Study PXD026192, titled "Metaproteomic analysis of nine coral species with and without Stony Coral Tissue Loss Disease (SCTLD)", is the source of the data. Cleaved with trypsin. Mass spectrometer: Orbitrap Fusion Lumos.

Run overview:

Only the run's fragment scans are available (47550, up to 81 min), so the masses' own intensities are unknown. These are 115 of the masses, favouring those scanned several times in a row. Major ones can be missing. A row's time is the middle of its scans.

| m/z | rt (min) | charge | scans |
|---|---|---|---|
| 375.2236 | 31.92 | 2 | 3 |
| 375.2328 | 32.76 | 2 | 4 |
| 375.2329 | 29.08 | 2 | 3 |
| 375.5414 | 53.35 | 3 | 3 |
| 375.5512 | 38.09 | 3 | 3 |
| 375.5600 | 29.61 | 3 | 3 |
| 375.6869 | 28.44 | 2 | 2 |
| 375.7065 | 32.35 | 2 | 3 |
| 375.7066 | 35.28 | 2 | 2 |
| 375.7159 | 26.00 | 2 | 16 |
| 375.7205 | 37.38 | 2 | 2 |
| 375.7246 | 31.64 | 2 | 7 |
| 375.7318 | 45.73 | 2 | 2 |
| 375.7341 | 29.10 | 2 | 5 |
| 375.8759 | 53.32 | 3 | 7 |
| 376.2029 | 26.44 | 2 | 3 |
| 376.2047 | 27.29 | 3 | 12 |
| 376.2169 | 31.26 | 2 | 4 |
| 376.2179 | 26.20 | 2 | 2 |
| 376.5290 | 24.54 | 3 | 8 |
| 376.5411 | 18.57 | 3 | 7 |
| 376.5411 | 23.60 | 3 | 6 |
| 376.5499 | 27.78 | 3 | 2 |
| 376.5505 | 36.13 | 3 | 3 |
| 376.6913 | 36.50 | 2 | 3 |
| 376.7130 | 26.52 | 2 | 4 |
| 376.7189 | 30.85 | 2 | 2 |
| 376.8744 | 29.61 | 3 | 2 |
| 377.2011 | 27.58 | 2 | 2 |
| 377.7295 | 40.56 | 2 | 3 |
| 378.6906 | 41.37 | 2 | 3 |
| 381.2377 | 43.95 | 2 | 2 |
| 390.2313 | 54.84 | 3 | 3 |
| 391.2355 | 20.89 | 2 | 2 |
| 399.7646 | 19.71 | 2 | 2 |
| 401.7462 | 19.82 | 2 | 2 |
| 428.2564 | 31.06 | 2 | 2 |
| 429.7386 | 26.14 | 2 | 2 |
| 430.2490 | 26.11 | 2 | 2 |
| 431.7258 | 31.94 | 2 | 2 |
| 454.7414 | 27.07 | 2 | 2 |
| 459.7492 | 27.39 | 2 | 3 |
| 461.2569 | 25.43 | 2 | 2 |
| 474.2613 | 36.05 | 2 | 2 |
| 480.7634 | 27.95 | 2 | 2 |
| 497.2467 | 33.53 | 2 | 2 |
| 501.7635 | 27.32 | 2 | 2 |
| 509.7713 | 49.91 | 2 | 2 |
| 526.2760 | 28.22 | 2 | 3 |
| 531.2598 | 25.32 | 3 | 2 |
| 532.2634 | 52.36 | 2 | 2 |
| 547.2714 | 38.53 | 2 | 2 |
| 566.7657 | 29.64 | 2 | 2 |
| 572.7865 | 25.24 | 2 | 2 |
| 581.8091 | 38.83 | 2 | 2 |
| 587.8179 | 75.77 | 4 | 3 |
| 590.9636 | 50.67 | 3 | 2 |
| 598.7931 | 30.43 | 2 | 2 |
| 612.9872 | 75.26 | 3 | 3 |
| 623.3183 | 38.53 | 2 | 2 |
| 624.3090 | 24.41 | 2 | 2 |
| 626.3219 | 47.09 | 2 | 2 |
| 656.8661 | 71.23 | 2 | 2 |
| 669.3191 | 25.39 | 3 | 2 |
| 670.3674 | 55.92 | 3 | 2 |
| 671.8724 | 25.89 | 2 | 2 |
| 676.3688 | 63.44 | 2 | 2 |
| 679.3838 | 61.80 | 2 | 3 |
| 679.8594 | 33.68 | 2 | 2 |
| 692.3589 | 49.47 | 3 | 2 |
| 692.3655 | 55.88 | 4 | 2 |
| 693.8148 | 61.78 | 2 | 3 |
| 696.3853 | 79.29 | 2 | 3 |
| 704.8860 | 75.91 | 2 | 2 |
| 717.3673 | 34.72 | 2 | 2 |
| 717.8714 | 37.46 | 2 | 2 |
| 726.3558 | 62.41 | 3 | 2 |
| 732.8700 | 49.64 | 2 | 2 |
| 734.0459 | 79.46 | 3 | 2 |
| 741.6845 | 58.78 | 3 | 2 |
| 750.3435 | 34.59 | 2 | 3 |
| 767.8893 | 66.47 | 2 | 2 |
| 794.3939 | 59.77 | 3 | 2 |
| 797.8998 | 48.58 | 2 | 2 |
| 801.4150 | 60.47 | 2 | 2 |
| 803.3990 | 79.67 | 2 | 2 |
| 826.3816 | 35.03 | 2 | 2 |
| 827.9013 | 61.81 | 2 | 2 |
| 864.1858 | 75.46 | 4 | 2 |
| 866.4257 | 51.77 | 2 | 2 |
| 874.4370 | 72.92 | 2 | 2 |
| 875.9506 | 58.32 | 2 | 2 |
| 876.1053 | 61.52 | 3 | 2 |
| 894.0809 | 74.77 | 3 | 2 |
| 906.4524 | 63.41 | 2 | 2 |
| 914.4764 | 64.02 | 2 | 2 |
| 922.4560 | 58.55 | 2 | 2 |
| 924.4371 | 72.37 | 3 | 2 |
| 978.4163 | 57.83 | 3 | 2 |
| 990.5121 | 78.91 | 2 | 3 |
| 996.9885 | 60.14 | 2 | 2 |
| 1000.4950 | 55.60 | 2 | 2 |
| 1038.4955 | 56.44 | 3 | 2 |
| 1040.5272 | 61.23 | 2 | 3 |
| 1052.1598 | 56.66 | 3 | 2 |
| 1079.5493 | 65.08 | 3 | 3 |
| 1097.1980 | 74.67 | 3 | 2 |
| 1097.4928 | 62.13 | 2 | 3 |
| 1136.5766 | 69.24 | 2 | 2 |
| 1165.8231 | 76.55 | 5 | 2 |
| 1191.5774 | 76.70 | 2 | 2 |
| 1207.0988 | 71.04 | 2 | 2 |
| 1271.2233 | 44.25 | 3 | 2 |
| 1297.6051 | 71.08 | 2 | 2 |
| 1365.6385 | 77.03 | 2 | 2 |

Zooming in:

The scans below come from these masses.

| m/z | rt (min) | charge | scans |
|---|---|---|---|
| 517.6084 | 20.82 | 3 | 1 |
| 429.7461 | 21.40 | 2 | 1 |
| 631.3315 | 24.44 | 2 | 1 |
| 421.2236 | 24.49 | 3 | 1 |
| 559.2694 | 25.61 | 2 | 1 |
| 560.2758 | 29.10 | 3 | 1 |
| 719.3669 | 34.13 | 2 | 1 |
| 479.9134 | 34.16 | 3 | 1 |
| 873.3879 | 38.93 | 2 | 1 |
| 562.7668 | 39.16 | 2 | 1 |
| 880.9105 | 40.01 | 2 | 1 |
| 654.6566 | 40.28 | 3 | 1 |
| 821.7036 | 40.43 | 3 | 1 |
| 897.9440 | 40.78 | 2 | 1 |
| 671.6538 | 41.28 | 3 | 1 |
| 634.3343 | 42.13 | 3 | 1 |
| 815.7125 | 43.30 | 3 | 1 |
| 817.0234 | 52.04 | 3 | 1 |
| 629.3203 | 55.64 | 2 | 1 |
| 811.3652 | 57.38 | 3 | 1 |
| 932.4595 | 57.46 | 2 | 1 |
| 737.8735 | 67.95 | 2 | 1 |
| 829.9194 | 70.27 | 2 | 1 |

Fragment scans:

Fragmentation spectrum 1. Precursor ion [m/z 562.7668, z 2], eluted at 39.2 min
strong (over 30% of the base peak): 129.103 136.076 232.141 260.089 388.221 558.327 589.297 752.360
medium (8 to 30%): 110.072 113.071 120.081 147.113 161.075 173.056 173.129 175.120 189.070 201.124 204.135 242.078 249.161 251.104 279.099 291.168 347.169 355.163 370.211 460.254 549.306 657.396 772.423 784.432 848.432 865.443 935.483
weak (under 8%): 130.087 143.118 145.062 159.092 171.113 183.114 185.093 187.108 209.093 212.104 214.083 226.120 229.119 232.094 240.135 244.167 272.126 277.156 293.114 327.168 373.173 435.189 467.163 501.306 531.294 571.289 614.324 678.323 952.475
Annotation: 175.12: y1 +R | 232.14: y2 +G | 347.17: y3 +D | 460.25: y4 +L | 589.30: y5 +E | 752.36: y6 +Y | 865.44: y7 +L | 952.48: y8 +S | 173.06: b2 +DG | 260.09: b3 +S | 373.17: b4 +L | 571.29: y5-H2O | 242.08: b3-H2O | 355.16: b4-H2O | 145.06: a2 | 232.09: a3 | 173.13: internal SL-CO | 183.11: internal SL-H2O | 201.12: internal SL | 229.12: internal LD | 249.16: internal LY-CO | 277.16: internal LY | 293.11: internal YE | 136.08: imm. Y
Hits:
1. DGSLYELDGR (very strong)

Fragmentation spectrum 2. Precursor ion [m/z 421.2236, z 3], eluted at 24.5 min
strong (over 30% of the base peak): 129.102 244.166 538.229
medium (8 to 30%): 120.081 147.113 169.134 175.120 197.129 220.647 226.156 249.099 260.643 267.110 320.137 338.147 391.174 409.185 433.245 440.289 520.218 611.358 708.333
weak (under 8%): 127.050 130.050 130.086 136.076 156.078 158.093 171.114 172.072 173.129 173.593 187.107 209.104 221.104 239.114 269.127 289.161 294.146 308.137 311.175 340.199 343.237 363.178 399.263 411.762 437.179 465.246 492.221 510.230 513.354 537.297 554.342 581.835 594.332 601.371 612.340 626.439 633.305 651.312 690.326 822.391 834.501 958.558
Annotation: 147.11: y1 +K | 244.17: y2 +P | 343.24: y3 +V | 440.29: y4 +P | 220.65: y4++ | 611.36: y6 +GN | 267.11: b2 +EH | 338.15: b3 +A | 409.19: b4 +A | 538.23: b5 +E | 651.31: b6 +L | 708.33: b7 +G | 129.10: y1-H2O | 130.09: y1-NH3 | 226.16: y2-H2O | 594.33: y6-NH3 | 249.10: b2-H2O | 320.14: b3-H2O | 391.17: b4-H2O | 520.22: b5-H2O | 633.31: b6-H2O | 690.33: b7-H2O | 239.11: a2 | 510.23: a5 | 169.13: internal PV-CO | 171.11: internal LG | 172.07: internal GN | 197.13: internal PV | 209.10: internal HA | 269.13: internal GNP | 311.18: internal NPV
Hits:
1. EHAAELGNPVPK (very strong)

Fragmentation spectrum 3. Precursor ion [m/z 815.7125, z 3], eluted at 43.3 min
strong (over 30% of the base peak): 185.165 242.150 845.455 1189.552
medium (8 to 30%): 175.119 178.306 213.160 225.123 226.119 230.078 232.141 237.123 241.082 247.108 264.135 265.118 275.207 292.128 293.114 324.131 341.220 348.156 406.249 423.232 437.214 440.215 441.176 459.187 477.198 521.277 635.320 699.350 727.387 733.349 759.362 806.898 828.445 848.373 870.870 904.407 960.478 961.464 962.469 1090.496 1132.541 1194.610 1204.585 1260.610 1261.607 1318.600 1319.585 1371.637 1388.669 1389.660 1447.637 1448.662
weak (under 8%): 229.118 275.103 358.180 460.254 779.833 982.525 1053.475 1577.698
Annotation: 275.21: y2 +KK | 406.25: y3 +M | 521.28: y4 +D | 635.32: y5 +N | 845.46: y7 +PL | 423.23: y7++ | 960.48: y8 +D | 1132.54: y10 +GD | 1189.55: y11 +G | 1318.60: y12 +E | 1447.64: y13 +E | 213.16: b2 +VL | 341.22: b3 +Q | 779.83: y14-H2O++ | 185.17: a2 | 230.08: internal GGD | 440.22: internal DPLN | 699.35: internal PLNDMK
Hits:
1. VLQYTTYEEEGGDDPLNDMKK (very strong)

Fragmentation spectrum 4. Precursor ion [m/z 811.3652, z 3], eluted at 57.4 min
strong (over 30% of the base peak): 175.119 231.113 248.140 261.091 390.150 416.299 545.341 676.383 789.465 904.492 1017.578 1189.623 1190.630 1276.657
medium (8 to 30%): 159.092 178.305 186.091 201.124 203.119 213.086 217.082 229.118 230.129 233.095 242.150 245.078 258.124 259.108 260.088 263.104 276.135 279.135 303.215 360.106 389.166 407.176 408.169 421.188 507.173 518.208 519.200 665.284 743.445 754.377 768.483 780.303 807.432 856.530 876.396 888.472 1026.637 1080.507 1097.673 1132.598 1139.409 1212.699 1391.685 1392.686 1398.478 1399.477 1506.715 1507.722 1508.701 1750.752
Annotation: 175.12: y1 +R | 303.22: y2 +K | 416.30: y3 +L | 545.34: y4 +E | 676.38: y5 +M | 789.47: y6 +I | 904.49: y7 +D | 1017.58: y8 +I | 1132.60: y9 +D | 1189.62: y10 +G | 1276.66: y11 +S | 276.14: b2 +QF | 407.18: b3 +M | 258.12: b2-H2O | 259.11: b2-NH3 | 389.17: b3-H2O | 390.15: b3-NH3 | 518.21: b4-H2O | 780.30: b6-H2O | 1139.41: b9-NH3 | 1398.48: b12-NH3 | 248.14: a2 | 201.12: internal DI-CO | 217.08: internal DE-CO | 229.12: internal DI | 233.10: internal ME-CO | 245.08: internal DE | 260.09: internal SGD | 261.09: internal ME | 263.10: internal FD | 360.11: internal DED | 507.17: internal FDED | 1190.63: y10 isotope | 1399.48: b12-NH3 isotope
Hits:
1. QFMEFDEDNSGDIDIMELKR (very strong)

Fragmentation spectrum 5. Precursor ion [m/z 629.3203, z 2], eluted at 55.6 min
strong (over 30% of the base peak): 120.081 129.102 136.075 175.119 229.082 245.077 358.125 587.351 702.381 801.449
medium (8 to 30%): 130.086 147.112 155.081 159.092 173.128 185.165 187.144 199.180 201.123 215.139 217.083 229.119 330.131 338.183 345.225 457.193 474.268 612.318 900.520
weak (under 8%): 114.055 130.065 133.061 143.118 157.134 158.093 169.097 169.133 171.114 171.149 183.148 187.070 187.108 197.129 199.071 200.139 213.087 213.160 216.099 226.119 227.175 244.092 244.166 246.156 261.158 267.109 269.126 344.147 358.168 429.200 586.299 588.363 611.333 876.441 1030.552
Annotation: 175.12: y1 +R | 246.16: y2 +A | 345.23: y3 +V | 474.27: y4 +E | 587.35: y5 +L | 702.38: y6 +D | 801.45: y7 +V | 900.52: y8 +V | 114.06: b1 +(ac)-A | 229.08: b2 +D | 358.13: b3 +E | 457.19: b4 +V | 158.09: y1-NH3 | 330.13: a3 | 429.20: a4 | 143.12: internal VA-CO | 171.11: internal VA | 201.12: internal EV-CO | 217.08: internal DE-CO | 229.12: internal EV | 245.08: internal DE | 344.15: internal DEV
Hits:
1. (ac)-ADEVVDLEVAR (very strong)

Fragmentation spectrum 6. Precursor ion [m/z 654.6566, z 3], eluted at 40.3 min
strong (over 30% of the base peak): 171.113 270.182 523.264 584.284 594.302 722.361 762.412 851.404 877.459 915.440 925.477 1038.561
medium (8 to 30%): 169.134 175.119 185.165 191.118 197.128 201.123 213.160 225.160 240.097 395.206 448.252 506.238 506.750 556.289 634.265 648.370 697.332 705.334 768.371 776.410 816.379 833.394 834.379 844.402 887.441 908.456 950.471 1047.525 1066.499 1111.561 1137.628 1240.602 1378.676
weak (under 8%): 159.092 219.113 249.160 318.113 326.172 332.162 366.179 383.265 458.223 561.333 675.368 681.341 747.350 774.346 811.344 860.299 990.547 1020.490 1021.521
Annotation: 175.12: y1 +R | 395.21: y3 +GY | 523.26: y4 +Q | 594.30: y5 +A | 722.36: y6 +Q | 851.40: y7 +E | 950.47: y8 +V | 1047.53: y9 +P | 1378.68: y12 +PYA | 219.11: b2 +FA | 584.28: b5 +N(deam)IH | 681.34: b6 +P | 844.40: b7 +Y | 915.44: b8 +A | 458.22: b8++ | 506.75: b9++ +P | 1111.56: b10 +V | 556.29: b10++ | 1240.60: b11 +E | 506.24: y4-NH3 | 705.33: y6-NH3 | 833.39: y7-H2O | 834.38: y7-NH3 | 191.12: a2 | 887.44: a8 | 169.13: internal PV-CO | 197.13: internal PV | 326.17: internal PVE | 332.16: internal PYA | 366.18: internal N(deam)IH
Hits:
1. FAN(deam)IHPYAPVEQAQGYR (strong)

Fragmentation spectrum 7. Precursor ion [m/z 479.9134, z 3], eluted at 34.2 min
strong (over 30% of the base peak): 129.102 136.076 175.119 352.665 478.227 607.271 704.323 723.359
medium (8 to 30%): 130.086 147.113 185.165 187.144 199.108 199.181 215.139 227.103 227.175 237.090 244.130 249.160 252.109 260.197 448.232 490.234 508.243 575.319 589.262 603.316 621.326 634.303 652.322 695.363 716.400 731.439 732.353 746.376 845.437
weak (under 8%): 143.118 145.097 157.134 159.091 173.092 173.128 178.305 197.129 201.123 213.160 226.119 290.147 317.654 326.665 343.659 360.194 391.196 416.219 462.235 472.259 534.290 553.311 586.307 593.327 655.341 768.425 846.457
Annotation: 175.12: y1 +R | 290.15: y2 +D | 391.20: y3 +T | 478.23: y4 +S | 607.27: y5 +E | 704.32: y6 +P | 352.67: y6++ | 244.13: b2 +DK | 508.24: b4 +YT | 621.33: b5 +I | 589.26: y5-H2O | 343.66: y6-H2O++ | 226.12: b2-H2O | 227.10: b2-NH3 | 490.23: b4-H2O | 603.32: b5-H2O | 716.40: b6-H2O | 187.14: internal TI-CO | 197.13: internal TI-H2O | 199.18: internal IL-CO | 215.14: internal TI | 227.18: internal IL | 136.08: imm. Y
Hits:
1. DKYTILPESTDR (very strong)

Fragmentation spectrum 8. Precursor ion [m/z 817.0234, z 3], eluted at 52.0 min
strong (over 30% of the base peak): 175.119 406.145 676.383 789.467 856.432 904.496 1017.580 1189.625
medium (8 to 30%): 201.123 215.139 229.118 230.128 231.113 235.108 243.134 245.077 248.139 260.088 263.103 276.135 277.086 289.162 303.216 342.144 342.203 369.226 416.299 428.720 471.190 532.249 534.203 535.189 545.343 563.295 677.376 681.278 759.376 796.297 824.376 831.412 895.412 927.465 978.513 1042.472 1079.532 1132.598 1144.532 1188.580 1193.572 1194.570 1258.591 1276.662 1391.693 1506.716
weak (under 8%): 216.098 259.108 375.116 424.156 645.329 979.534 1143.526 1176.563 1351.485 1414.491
Against scan 4, the neutral mass is about 16.97 Da heavier. Recurring here: scan 4's y4, y5, y6, y7, y8, y9, y10 and y11.
Annotation: 175.12: y1 +R | 303.22: y2 +K | 416.30: y3 +L | 545.34: y4 +E | 676.38: y5 +M | 789.47: y6 +I | 904.50: y7 +D | 1017.58: y8 +I | 1132.60: y9 +D | 1189.63: y10 +G | 1276.66: y11 +S | 1391.69: y12 +N(deam) | 1506.72: y13 +D | 276.14: b2 +QF | 259.11: b2-NH3 | 406.15: b3-NH3 | 534.20: b4-H2O | 535.19: b4-NH3 | 681.28: b5-H2O | 796.30: b6-H2O | 1414.49: b12-H2O | 248.14: a2 | 201.12: internal DI-CO | 215.14: internal EL-CO | 229.12: internal DI | 235.11: internal FD-CO | 243.13: internal EL | 245.08: internal DE | 260.09: internal N(deam)SG | 263.10: internal FD | 277.09: internal M(ox)E | 342.20: internal IDI | 375.12: internal DN(deam)SG | 424.16: internal FM(ox)E
Hits:
1. QFM(ox)EFDEDN(deam)SGDIDIMELKR (very strong)

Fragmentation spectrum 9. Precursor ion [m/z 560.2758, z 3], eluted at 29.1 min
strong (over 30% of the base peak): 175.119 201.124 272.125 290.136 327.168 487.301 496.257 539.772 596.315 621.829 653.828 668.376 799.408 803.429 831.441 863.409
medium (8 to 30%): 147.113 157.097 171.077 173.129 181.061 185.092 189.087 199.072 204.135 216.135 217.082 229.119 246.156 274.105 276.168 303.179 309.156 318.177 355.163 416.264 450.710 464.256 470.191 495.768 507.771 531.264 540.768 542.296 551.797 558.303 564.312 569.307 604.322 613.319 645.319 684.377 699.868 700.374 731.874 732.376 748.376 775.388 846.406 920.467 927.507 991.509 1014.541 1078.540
Annotation: 175.12: y1 +R | 303.18: y2 +Q | 416.26: y3 +L | 487.30: y4 +A | 748.38: y6 +NM(ox) | 863.41: y7 +D | 991.51: y8 +K | 496.26: y8++ | 1078.54: y9 +S | 539.77: y9++ | 596.32: y10++ +L | 653.83: y11++ +D | 731.87: y13++ +GV | 775.39: y14++ +S | 217.08: b2 +ES | 274.11: b3 +G | 309.16: y5-NH3++ | 799.41: y7-CH4SO | 927.51: y8-CH4SO | 464.26: y8-CH4SO++ | 1014.54: y9-CH4SO | 507.77: y9-CH4SO++ | 531.26: y9-NH3++ | 564.31: y10-CH4SO++ | 621.83: y11-CH4SO++ | 645.32: y11-NH3++ | 199.07: b2-H2O | 355.16: b4-H2O | 470.19: b5-H2O | 189.09: a2 | 157.10: internal GV | 173.13: internal LS-CO | 201.12: internal LS | 216.14: internal SK | 229.12: internal DL | 272.13: internal GVD | 732.38: y13++ isotope
Hits:
1. ESGVDLSKDNM(ox)ALQR (very strong)

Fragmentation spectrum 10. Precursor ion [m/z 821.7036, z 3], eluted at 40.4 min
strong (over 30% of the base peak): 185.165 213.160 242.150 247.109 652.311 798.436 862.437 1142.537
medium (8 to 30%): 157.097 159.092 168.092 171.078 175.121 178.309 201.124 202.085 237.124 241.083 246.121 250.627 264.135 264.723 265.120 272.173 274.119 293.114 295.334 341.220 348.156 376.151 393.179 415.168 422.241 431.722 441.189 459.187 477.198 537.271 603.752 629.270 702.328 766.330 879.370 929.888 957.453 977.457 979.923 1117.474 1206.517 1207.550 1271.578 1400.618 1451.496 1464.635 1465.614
Annotation: 422.24: y3 +M(ox)KK | 537.27: y4 +D | 862.44: y7 +PLN(deam) | 431.72: y7++ | 977.46: y8 +D | 1206.52: y11 +GGD | 1464.64: y13 +EE | 979.92: y17++ | 213.16: b2 +VL | 341.22: b3 +Q | 798.44: y7-CH4SO | 1142.54: y11-CH4SO | 1271.58: y12-CH4SO | 1400.62: y13-CH4SO | 185.17: a2 | 393.18: internal QYT
Hits:
1. VLQYTTYEEEGGDDPLN(deam)DM(ox)KK picked at isotope +1 (strong)

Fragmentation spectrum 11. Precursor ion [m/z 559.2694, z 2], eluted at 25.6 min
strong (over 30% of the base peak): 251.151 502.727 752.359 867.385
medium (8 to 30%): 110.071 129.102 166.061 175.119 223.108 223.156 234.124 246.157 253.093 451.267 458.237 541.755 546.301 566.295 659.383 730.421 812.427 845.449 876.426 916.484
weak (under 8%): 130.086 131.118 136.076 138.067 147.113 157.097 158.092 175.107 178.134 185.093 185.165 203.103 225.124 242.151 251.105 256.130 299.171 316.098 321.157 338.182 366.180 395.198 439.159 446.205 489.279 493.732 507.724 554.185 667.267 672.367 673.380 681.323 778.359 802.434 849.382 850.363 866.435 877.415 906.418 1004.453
Annotation: 175.12: y1 +R | 338.18: y2 +Y | 451.27: y3 +L | 566.30: y4 +D | 681.32: y5 +D | 752.36: y6 +A | 867.39: y7 +D | 1004.45: y8 +H | 502.73: y8++ | 251.15: b2 +LH | 366.18: b3 +D | 667.27: b6 +ADD | 158.09: y1-NH3 | 321.16: y2-NH3 | 849.38: y7-H2O | 850.36: y7-NH3 | 223.16: a2 | 253.09: internal HD | 439.16: internal HDAD | 110.07: imm. H | 136.08: imm. Y
Hits:
1. LHDADDLYR (very strong)

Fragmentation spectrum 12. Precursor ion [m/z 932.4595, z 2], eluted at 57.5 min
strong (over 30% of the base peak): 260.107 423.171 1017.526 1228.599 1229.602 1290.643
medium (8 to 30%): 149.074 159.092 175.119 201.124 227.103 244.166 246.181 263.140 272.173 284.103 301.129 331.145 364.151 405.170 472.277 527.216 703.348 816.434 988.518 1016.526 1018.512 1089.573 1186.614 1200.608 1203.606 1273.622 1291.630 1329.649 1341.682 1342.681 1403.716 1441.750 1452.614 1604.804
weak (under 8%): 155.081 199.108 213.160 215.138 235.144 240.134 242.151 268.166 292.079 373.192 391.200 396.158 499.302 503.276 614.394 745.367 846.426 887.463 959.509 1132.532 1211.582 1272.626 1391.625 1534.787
Annotation: 175.12: y1 +R | 499.30: y5 | 959.51: y9 | 1016.53: y10 +G | 1228.60: y12 +PD | 1341.68: y13 +L | 260.11: b2 +MQ | 423.17: b3 +Y | 1211.58: y12-NH3 | 391.20: internal QYV | 1017.53: y10 isotope | 1229.60: y12 isotope | 1342.68: y13 isotope
Hits:
1. MQYVLPDGSMLEVGPAR picked at isotope +1 (very strong)

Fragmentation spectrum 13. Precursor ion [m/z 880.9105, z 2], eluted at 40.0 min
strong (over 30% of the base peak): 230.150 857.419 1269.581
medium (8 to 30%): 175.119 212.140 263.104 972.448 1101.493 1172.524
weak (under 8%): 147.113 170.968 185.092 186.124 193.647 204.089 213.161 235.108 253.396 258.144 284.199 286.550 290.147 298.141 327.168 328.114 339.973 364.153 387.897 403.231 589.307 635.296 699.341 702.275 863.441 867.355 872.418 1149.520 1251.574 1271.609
Annotation: 175.12: y1 +R | 290.15: y2 +D | 403.23: y3 +I | 857.42: y7 | 972.45: y8 +D | 1101.49: y9 +E | 1172.52: y10 +A | 1269.58: y11 +P | 635.30: y11++ | 699.34: y12++ +K | 263.10: b2 +FD | 364.15: b3 +T | 589.31: b5 +KP | 1251.57: y11-H2O | 235.11: a2 | 212.14: internal TK-H2O | 230.15: internal TK | 298.14: internal PAE
Hits:
1. FDTKPAEDGSYFIDR (very strong)

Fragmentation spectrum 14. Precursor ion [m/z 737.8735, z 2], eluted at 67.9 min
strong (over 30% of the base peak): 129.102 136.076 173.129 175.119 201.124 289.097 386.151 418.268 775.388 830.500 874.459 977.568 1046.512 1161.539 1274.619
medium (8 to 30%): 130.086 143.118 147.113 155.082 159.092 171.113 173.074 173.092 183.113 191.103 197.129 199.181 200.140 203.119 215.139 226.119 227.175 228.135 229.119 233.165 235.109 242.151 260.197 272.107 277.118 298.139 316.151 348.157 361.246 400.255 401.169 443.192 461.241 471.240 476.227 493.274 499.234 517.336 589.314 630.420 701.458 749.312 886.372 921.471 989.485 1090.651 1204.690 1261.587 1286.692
Annotation: 175.12: y1 +R | 476.23: y3 +WD | 589.31: y4 +L | 775.39: y5 +W | 874.46: y6 +V | 989.49: y7 +N(deam) | 1046.51: y8 +G | 1161.54: y9 +N(deam) | 1274.62: y10 +L | 201.12: b2 +SL | 183.11: b2-H2O | 173.13: a2 | 401.17: internal LN(deam)GN(deam) | 159.09: imm. W
Hits:
1. SLLN(deam)GN(deam)VWLWDR (very strong)

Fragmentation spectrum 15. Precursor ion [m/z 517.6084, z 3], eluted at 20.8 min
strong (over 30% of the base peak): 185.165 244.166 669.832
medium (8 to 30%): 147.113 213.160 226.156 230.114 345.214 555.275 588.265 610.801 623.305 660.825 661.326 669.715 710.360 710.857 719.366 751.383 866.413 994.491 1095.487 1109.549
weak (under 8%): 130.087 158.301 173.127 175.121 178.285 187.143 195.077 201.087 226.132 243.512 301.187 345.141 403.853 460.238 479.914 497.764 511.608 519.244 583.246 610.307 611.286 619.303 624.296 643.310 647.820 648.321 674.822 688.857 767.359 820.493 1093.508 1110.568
Annotation: 147.11: y1 +K | 244.17: y2 +P | 345.21: y3 +T | 460.24: y4 +N(deam) | 623.31: y5 +Y | 497.76: y8++ +KN(deam)K | 1109.55: y9 +D | 555.28: y9++ | 619.30: y10++ +Q | 669.83: y11++ +T | 719.37: y12++ +V | 479.91: y12+++ | 213.16: b2 +LV | 130.09: y1-NH3 | 226.16: y2-H2O | 610.31: y10-H2O++ | 610.80: y10-NH3++ | 660.83: y11-H2O++ | 710.36: y12-H2O++ | 710.86: y12-NH3++ | 185.17: a2 | 511.61: precursor-H2O+++ | 230.11: internal TQ | 345.14: internal TQD | 661.33: y11-H2O++ isotope
Hits:
1. LVTQDKN(deam)KYN(deam)TPK (strong)

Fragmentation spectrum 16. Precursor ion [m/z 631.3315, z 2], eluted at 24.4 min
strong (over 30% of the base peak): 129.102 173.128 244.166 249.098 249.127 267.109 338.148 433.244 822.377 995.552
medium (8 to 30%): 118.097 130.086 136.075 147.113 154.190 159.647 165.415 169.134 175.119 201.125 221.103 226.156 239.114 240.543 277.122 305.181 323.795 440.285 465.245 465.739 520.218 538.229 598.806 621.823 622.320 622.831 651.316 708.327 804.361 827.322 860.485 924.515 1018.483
The same neutral mass as scan 2, in a different charge state and at about the same time. Recurring here: that scan's b2, b3, b5, b6, b7, y1, y2 and y4.
Annotation: 147.11: y1 +K | 244.17: y2 +P | 440.29: y4 +PV | 924.52: y9 | 995.55: y10 +A | 267.11: b2 +EH | 338.15: b3 +A | 538.23: b5 +AE | 651.32: b6 +L | 708.33: b7 +G | 822.38: b8 +N | 1018.48: b10 +PV | 129.10: y1-H2O | 130.09: y1-NH3 | 226.16: y2-H2O | 249.10: b2-H2O | 520.22: b5-H2O | 804.36: b8-H2O | 239.11: a2 | 622.32: precursor-H2O++
Hits:
1. EHAAELGNPVPK (very strong)

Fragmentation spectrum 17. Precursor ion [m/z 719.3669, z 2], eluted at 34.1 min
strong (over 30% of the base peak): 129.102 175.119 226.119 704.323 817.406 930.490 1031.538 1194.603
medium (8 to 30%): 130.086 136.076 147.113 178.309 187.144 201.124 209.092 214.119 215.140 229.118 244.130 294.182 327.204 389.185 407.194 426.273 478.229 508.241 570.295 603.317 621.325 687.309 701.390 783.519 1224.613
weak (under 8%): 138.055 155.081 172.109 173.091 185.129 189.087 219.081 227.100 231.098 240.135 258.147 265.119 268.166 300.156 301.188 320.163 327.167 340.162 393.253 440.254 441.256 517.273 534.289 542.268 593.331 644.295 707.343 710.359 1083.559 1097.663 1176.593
The same neutral mass as scan 7, at another charge and at about the same time. The peaks in common include scan 7's b2, b4, b5, y1, y4 and y6.
Annotation: 175.12: y1 +R | 478.23: y4 +STD | 704.32: y6 +PE | 817.41: y7 +L | 930.49: y8 +I | 1031.54: y9 +T | 1194.60: y10 +Y | 244.13: b2 +DK | 407.19: b3 +Y | 508.24: b4 +T | 621.33: b5 +I | 1176.59: y10-H2O | 226.12: b2-H2O | 227.10: b2-NH3 | 389.19: b3-H2O | 603.32: b5-H2O | 593.33: a5 | 710.36: precursor-H2O++ | 187.14: internal TI-CO | 189.09: internal ST | 215.14: internal TI | 265.12: internal YT | 136.08: imm. Y
Hits:
1. DKYTILPESTDR (very strong)

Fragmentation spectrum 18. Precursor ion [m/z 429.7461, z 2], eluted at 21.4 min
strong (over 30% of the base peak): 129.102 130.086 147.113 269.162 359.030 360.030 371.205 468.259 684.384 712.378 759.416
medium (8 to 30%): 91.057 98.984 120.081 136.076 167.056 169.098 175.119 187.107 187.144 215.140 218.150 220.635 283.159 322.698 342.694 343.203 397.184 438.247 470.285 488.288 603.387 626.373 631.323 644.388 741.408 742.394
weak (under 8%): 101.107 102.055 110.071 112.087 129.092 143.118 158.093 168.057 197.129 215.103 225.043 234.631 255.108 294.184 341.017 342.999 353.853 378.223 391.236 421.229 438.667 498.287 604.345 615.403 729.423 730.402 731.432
Annotation: 147.11: y1 +K | 294.18: y2 +F | 391.24: y3 +P | 488.29: y4 +P | 644.39: y5 +R | 322.70: y5++ | 759.42: y6 +N(deam) | 215.10: b2 +VN(deam) | 371.21: b3 +R | 468.26: b4 +P | 234.63: b4++ | 283.16: b5++ +P | 712.38: b6 +F | 129.10: y1-H2O | 130.09: y1-NH3 | 742.39: y6-NH3 | 187.11: a2 | 684.38: a6 | 421.23: precursor-NH3++ | 498.29: internal RPPF | 101.11: imm. K | 112.09: imm. R-NH3 | 120.08: imm. F
Hits:
1. VN(deam)RPPFK (very strong)

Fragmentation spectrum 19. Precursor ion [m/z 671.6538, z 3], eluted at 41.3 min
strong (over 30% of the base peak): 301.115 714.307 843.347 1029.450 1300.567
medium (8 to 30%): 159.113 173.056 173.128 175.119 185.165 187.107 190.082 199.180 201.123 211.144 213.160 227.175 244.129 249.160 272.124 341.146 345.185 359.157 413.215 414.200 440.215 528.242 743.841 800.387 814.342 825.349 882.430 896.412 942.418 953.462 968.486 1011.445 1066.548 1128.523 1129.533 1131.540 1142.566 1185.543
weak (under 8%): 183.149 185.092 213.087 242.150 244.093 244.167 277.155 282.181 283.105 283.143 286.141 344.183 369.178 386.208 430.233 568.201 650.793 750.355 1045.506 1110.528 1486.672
Annotation: 413.22: y3 +HEK | 528.24: y4 +N(deam) | 714.31: y6 +GE | 843.35: y7 +E | 942.42: y8 +V | 1029.45: y9 +S | 1128.52: y10 +V | 1185.54: y11 +G | 1300.57: y12 +N(deam) | 650.79: y12++ | 1486.67: y14 +SV | 743.84: y14++ | 800.39: y15++ +L | 173.06: b2 +GD | 301.12: b3 +Q | 414.20: b4 +L | 1011.45: y9-H2O | 283.11: b3-H2O | 159.11: internal SV-CO | 173.13: internal LS-CO | 187.11: internal SV | 199.18: internal LL-CO | 201.12: internal LS | 227.18: internal LL | 242.15: internal QL | 244.09: internal DQ | 244.13: internal GVS | 272.12: internal VN(deam)G | 286.14: internal VEG | 359.16: internal SVN(deam)G | 1129.53: y10 isotope
Hits:
1. GDQLLSVN(deam)GVSVEGEN(deam)HEK (very strong)

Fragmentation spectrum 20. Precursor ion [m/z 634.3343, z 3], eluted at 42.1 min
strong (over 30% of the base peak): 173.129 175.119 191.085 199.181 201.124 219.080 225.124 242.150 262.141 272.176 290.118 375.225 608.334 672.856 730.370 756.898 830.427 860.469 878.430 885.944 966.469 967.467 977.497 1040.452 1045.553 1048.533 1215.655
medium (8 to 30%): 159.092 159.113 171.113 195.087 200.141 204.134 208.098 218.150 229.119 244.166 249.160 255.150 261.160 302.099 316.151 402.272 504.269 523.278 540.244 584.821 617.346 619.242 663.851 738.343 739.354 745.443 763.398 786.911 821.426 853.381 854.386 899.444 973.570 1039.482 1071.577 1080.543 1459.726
Annotation: 262.14: y2 +N(deam)K | 375.23: y3 +L | 504.27: y4 +E | 617.35: y5 +I | 745.44: y6 +K | 860.47: y7 +D | 1045.55: y9 +GQ | 523.28: y9++ | 1215.66: y11 +GL | 608.33: y11++ | 672.86: y12++ +E | 1459.73: y13 +N(deam) | 730.37: y13++ | 786.91: y14++ +L | 830.43: y15++ +S | 242.15: b2 +LQ | 663.85: y12-H2O++ | 821.43: y15-H2O++ | 885.94: y16-NH3++ | 225.12: b2-NH3 | 302.10: internal N(deam)EG | 316.15: internal SLN(deam)
Hits:
1. LQSLN(deam)EGLGQDKIELN(deam)K (very strong)

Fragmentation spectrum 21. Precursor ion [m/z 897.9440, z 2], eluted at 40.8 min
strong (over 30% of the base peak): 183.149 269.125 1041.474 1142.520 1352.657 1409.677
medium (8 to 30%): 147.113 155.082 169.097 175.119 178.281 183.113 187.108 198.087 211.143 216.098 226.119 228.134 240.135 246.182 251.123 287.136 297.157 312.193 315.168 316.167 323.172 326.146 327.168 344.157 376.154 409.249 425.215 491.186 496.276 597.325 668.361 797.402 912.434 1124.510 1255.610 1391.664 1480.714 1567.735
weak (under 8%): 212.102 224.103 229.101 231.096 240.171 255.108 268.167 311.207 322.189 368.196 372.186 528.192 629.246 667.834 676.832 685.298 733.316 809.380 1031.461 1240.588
Annotation: 147.11: y1 +K | 246.18: y2 +V | 496.28: y4 +SY | 597.33: y5 +T | 668.36: y6 +A | 797.40: y7 +E | 912.43: y8 +D | 1142.52: y10 +SE(me) | 1255.61: y11 +I | 1352.66: y12 +P | 676.83: y12++ | 1409.68: y13 +G | 1480.71: y14 +A | 1567.74: y15 +S | 228.13: b3 +GAV | 315.17: b4 +S | 1124.51: y10-H2O | 1391.66: y13-H2O | 297.16: b4-H2O | 368.20: b5-H2O | 425.22: b6-H2O | 155.08: internal GP | 169.10: internal VS-H2O | 183.15: internal PI-CO | 187.11: internal VS | 198.09: internal SAG-H2O | 211.14: internal PI | 216.10: internal SAG | 226.12: internal AGP | 231.10: internal SE(me) | 268.17: internal GPI
Hits:
1. GAVSAGPISE(me)DEATSYVK (weak)

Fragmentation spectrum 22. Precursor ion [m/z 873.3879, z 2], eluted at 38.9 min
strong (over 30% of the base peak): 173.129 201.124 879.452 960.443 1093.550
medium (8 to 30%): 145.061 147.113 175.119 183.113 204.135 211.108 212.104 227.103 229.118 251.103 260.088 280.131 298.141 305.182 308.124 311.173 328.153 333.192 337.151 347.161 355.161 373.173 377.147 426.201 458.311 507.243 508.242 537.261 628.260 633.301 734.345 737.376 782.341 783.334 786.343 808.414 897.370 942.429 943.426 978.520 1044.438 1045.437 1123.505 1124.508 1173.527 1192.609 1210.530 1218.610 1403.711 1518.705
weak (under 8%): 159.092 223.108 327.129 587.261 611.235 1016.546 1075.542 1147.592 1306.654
Annotation: 147.11: y1 +K | 333.19: y2 +W | 633.30: y5 +GNE | 734.35: y6 +T | 960.44: y8 +PE | 1123.51: y9 +Y | 1210.53: y10 +S | 229.12: b2 +EV | 373.17: b4 +SG | 942.43: y8-H2O | 943.43: y8-NH3 | 211.11: b2-H2O | 298.14: b3-H2O | 355.16: b4-H2O | 201.12: a2 | 308.12: internal SGY | 328.15: internal PET | 628.26: internal PETGNE | 159.09: imm. W | 1124.51: y9 isotope
Hits:
1. EVSGYSYPETGNEWK (very strong)

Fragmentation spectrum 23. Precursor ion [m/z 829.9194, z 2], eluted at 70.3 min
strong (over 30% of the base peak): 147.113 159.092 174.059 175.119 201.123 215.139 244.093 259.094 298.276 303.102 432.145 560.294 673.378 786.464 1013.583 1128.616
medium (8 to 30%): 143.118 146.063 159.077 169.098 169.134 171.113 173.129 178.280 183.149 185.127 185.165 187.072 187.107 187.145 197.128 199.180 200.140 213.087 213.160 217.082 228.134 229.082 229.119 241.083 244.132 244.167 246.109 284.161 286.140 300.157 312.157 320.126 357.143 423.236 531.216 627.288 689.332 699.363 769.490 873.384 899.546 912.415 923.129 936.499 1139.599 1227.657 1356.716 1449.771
Annotation: 175.12: y1 +R | 423.24: y3 +TF | 560.29: y4 +H | 673.38: y5 +I | 786.46: y6 +I | 899.55: y7 +I | 1013.58: y8 +N | 1128.62: y9 +D | 1356.72: y11 +EV | 174.06: b1 +(ac)-M | 303.10: b2 +E | 432.15: b3 +E | 531.22: b4 +V | 146.06: a1
Hits:
1. (ac)-MEEVDNIIIHTFR (very strong)

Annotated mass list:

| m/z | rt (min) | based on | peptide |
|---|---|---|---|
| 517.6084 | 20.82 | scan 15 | LVTQDKN(deam)KYN(deam)TPK |
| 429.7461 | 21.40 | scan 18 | VN(deam)RPPFK |
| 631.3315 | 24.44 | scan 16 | EHAAELGNPVPK |
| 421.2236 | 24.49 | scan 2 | EHAAELGNPVPK |
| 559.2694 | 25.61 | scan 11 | LHDADDLYR |
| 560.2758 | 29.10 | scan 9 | ESGVDLSKDNM(ox)ALQR |
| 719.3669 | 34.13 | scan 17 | DKYTILPESTDR |
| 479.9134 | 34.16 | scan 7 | DKYTILPESTDR |
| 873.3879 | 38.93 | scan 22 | EVSGYSYPETGNEWK |
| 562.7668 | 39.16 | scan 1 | DGSLYELDGR |
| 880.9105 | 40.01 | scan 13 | FDTKPAEDGSYFIDR |
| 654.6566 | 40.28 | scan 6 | FAN(deam)IHPYAPVEQAQGYR |
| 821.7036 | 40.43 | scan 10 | VLQYTTYEEEGGDDPLN(deam)DM(ox)KK picked at isotope +1 |
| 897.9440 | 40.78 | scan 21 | GAVSAGPISE(me)DEATSYVK (uncertain) |
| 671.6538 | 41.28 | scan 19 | GDQLLSVN(deam)GVSVEGEN(deam)HEK |
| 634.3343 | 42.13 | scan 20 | LQSLN(deam)EGLGQDKIELN(deam)K |
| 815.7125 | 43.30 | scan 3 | VLQYTTYEEEGGDDPLNDMKK |
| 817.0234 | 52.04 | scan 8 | QFM(ox)EFDEDN(deam)SGDIDIMELKR |
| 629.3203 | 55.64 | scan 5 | (ac)-ADEVVDLEVAR |
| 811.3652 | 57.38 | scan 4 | QFMEFDEDNSGDIDIMELKR |
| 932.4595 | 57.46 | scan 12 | MQYVLPDGSMLEVGPAR picked at isotope +1 |
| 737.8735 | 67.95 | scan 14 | SLLN(deam)GN(deam)VWLWDR |
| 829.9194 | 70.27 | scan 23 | (ac)-MEEVDNIIIHTFR |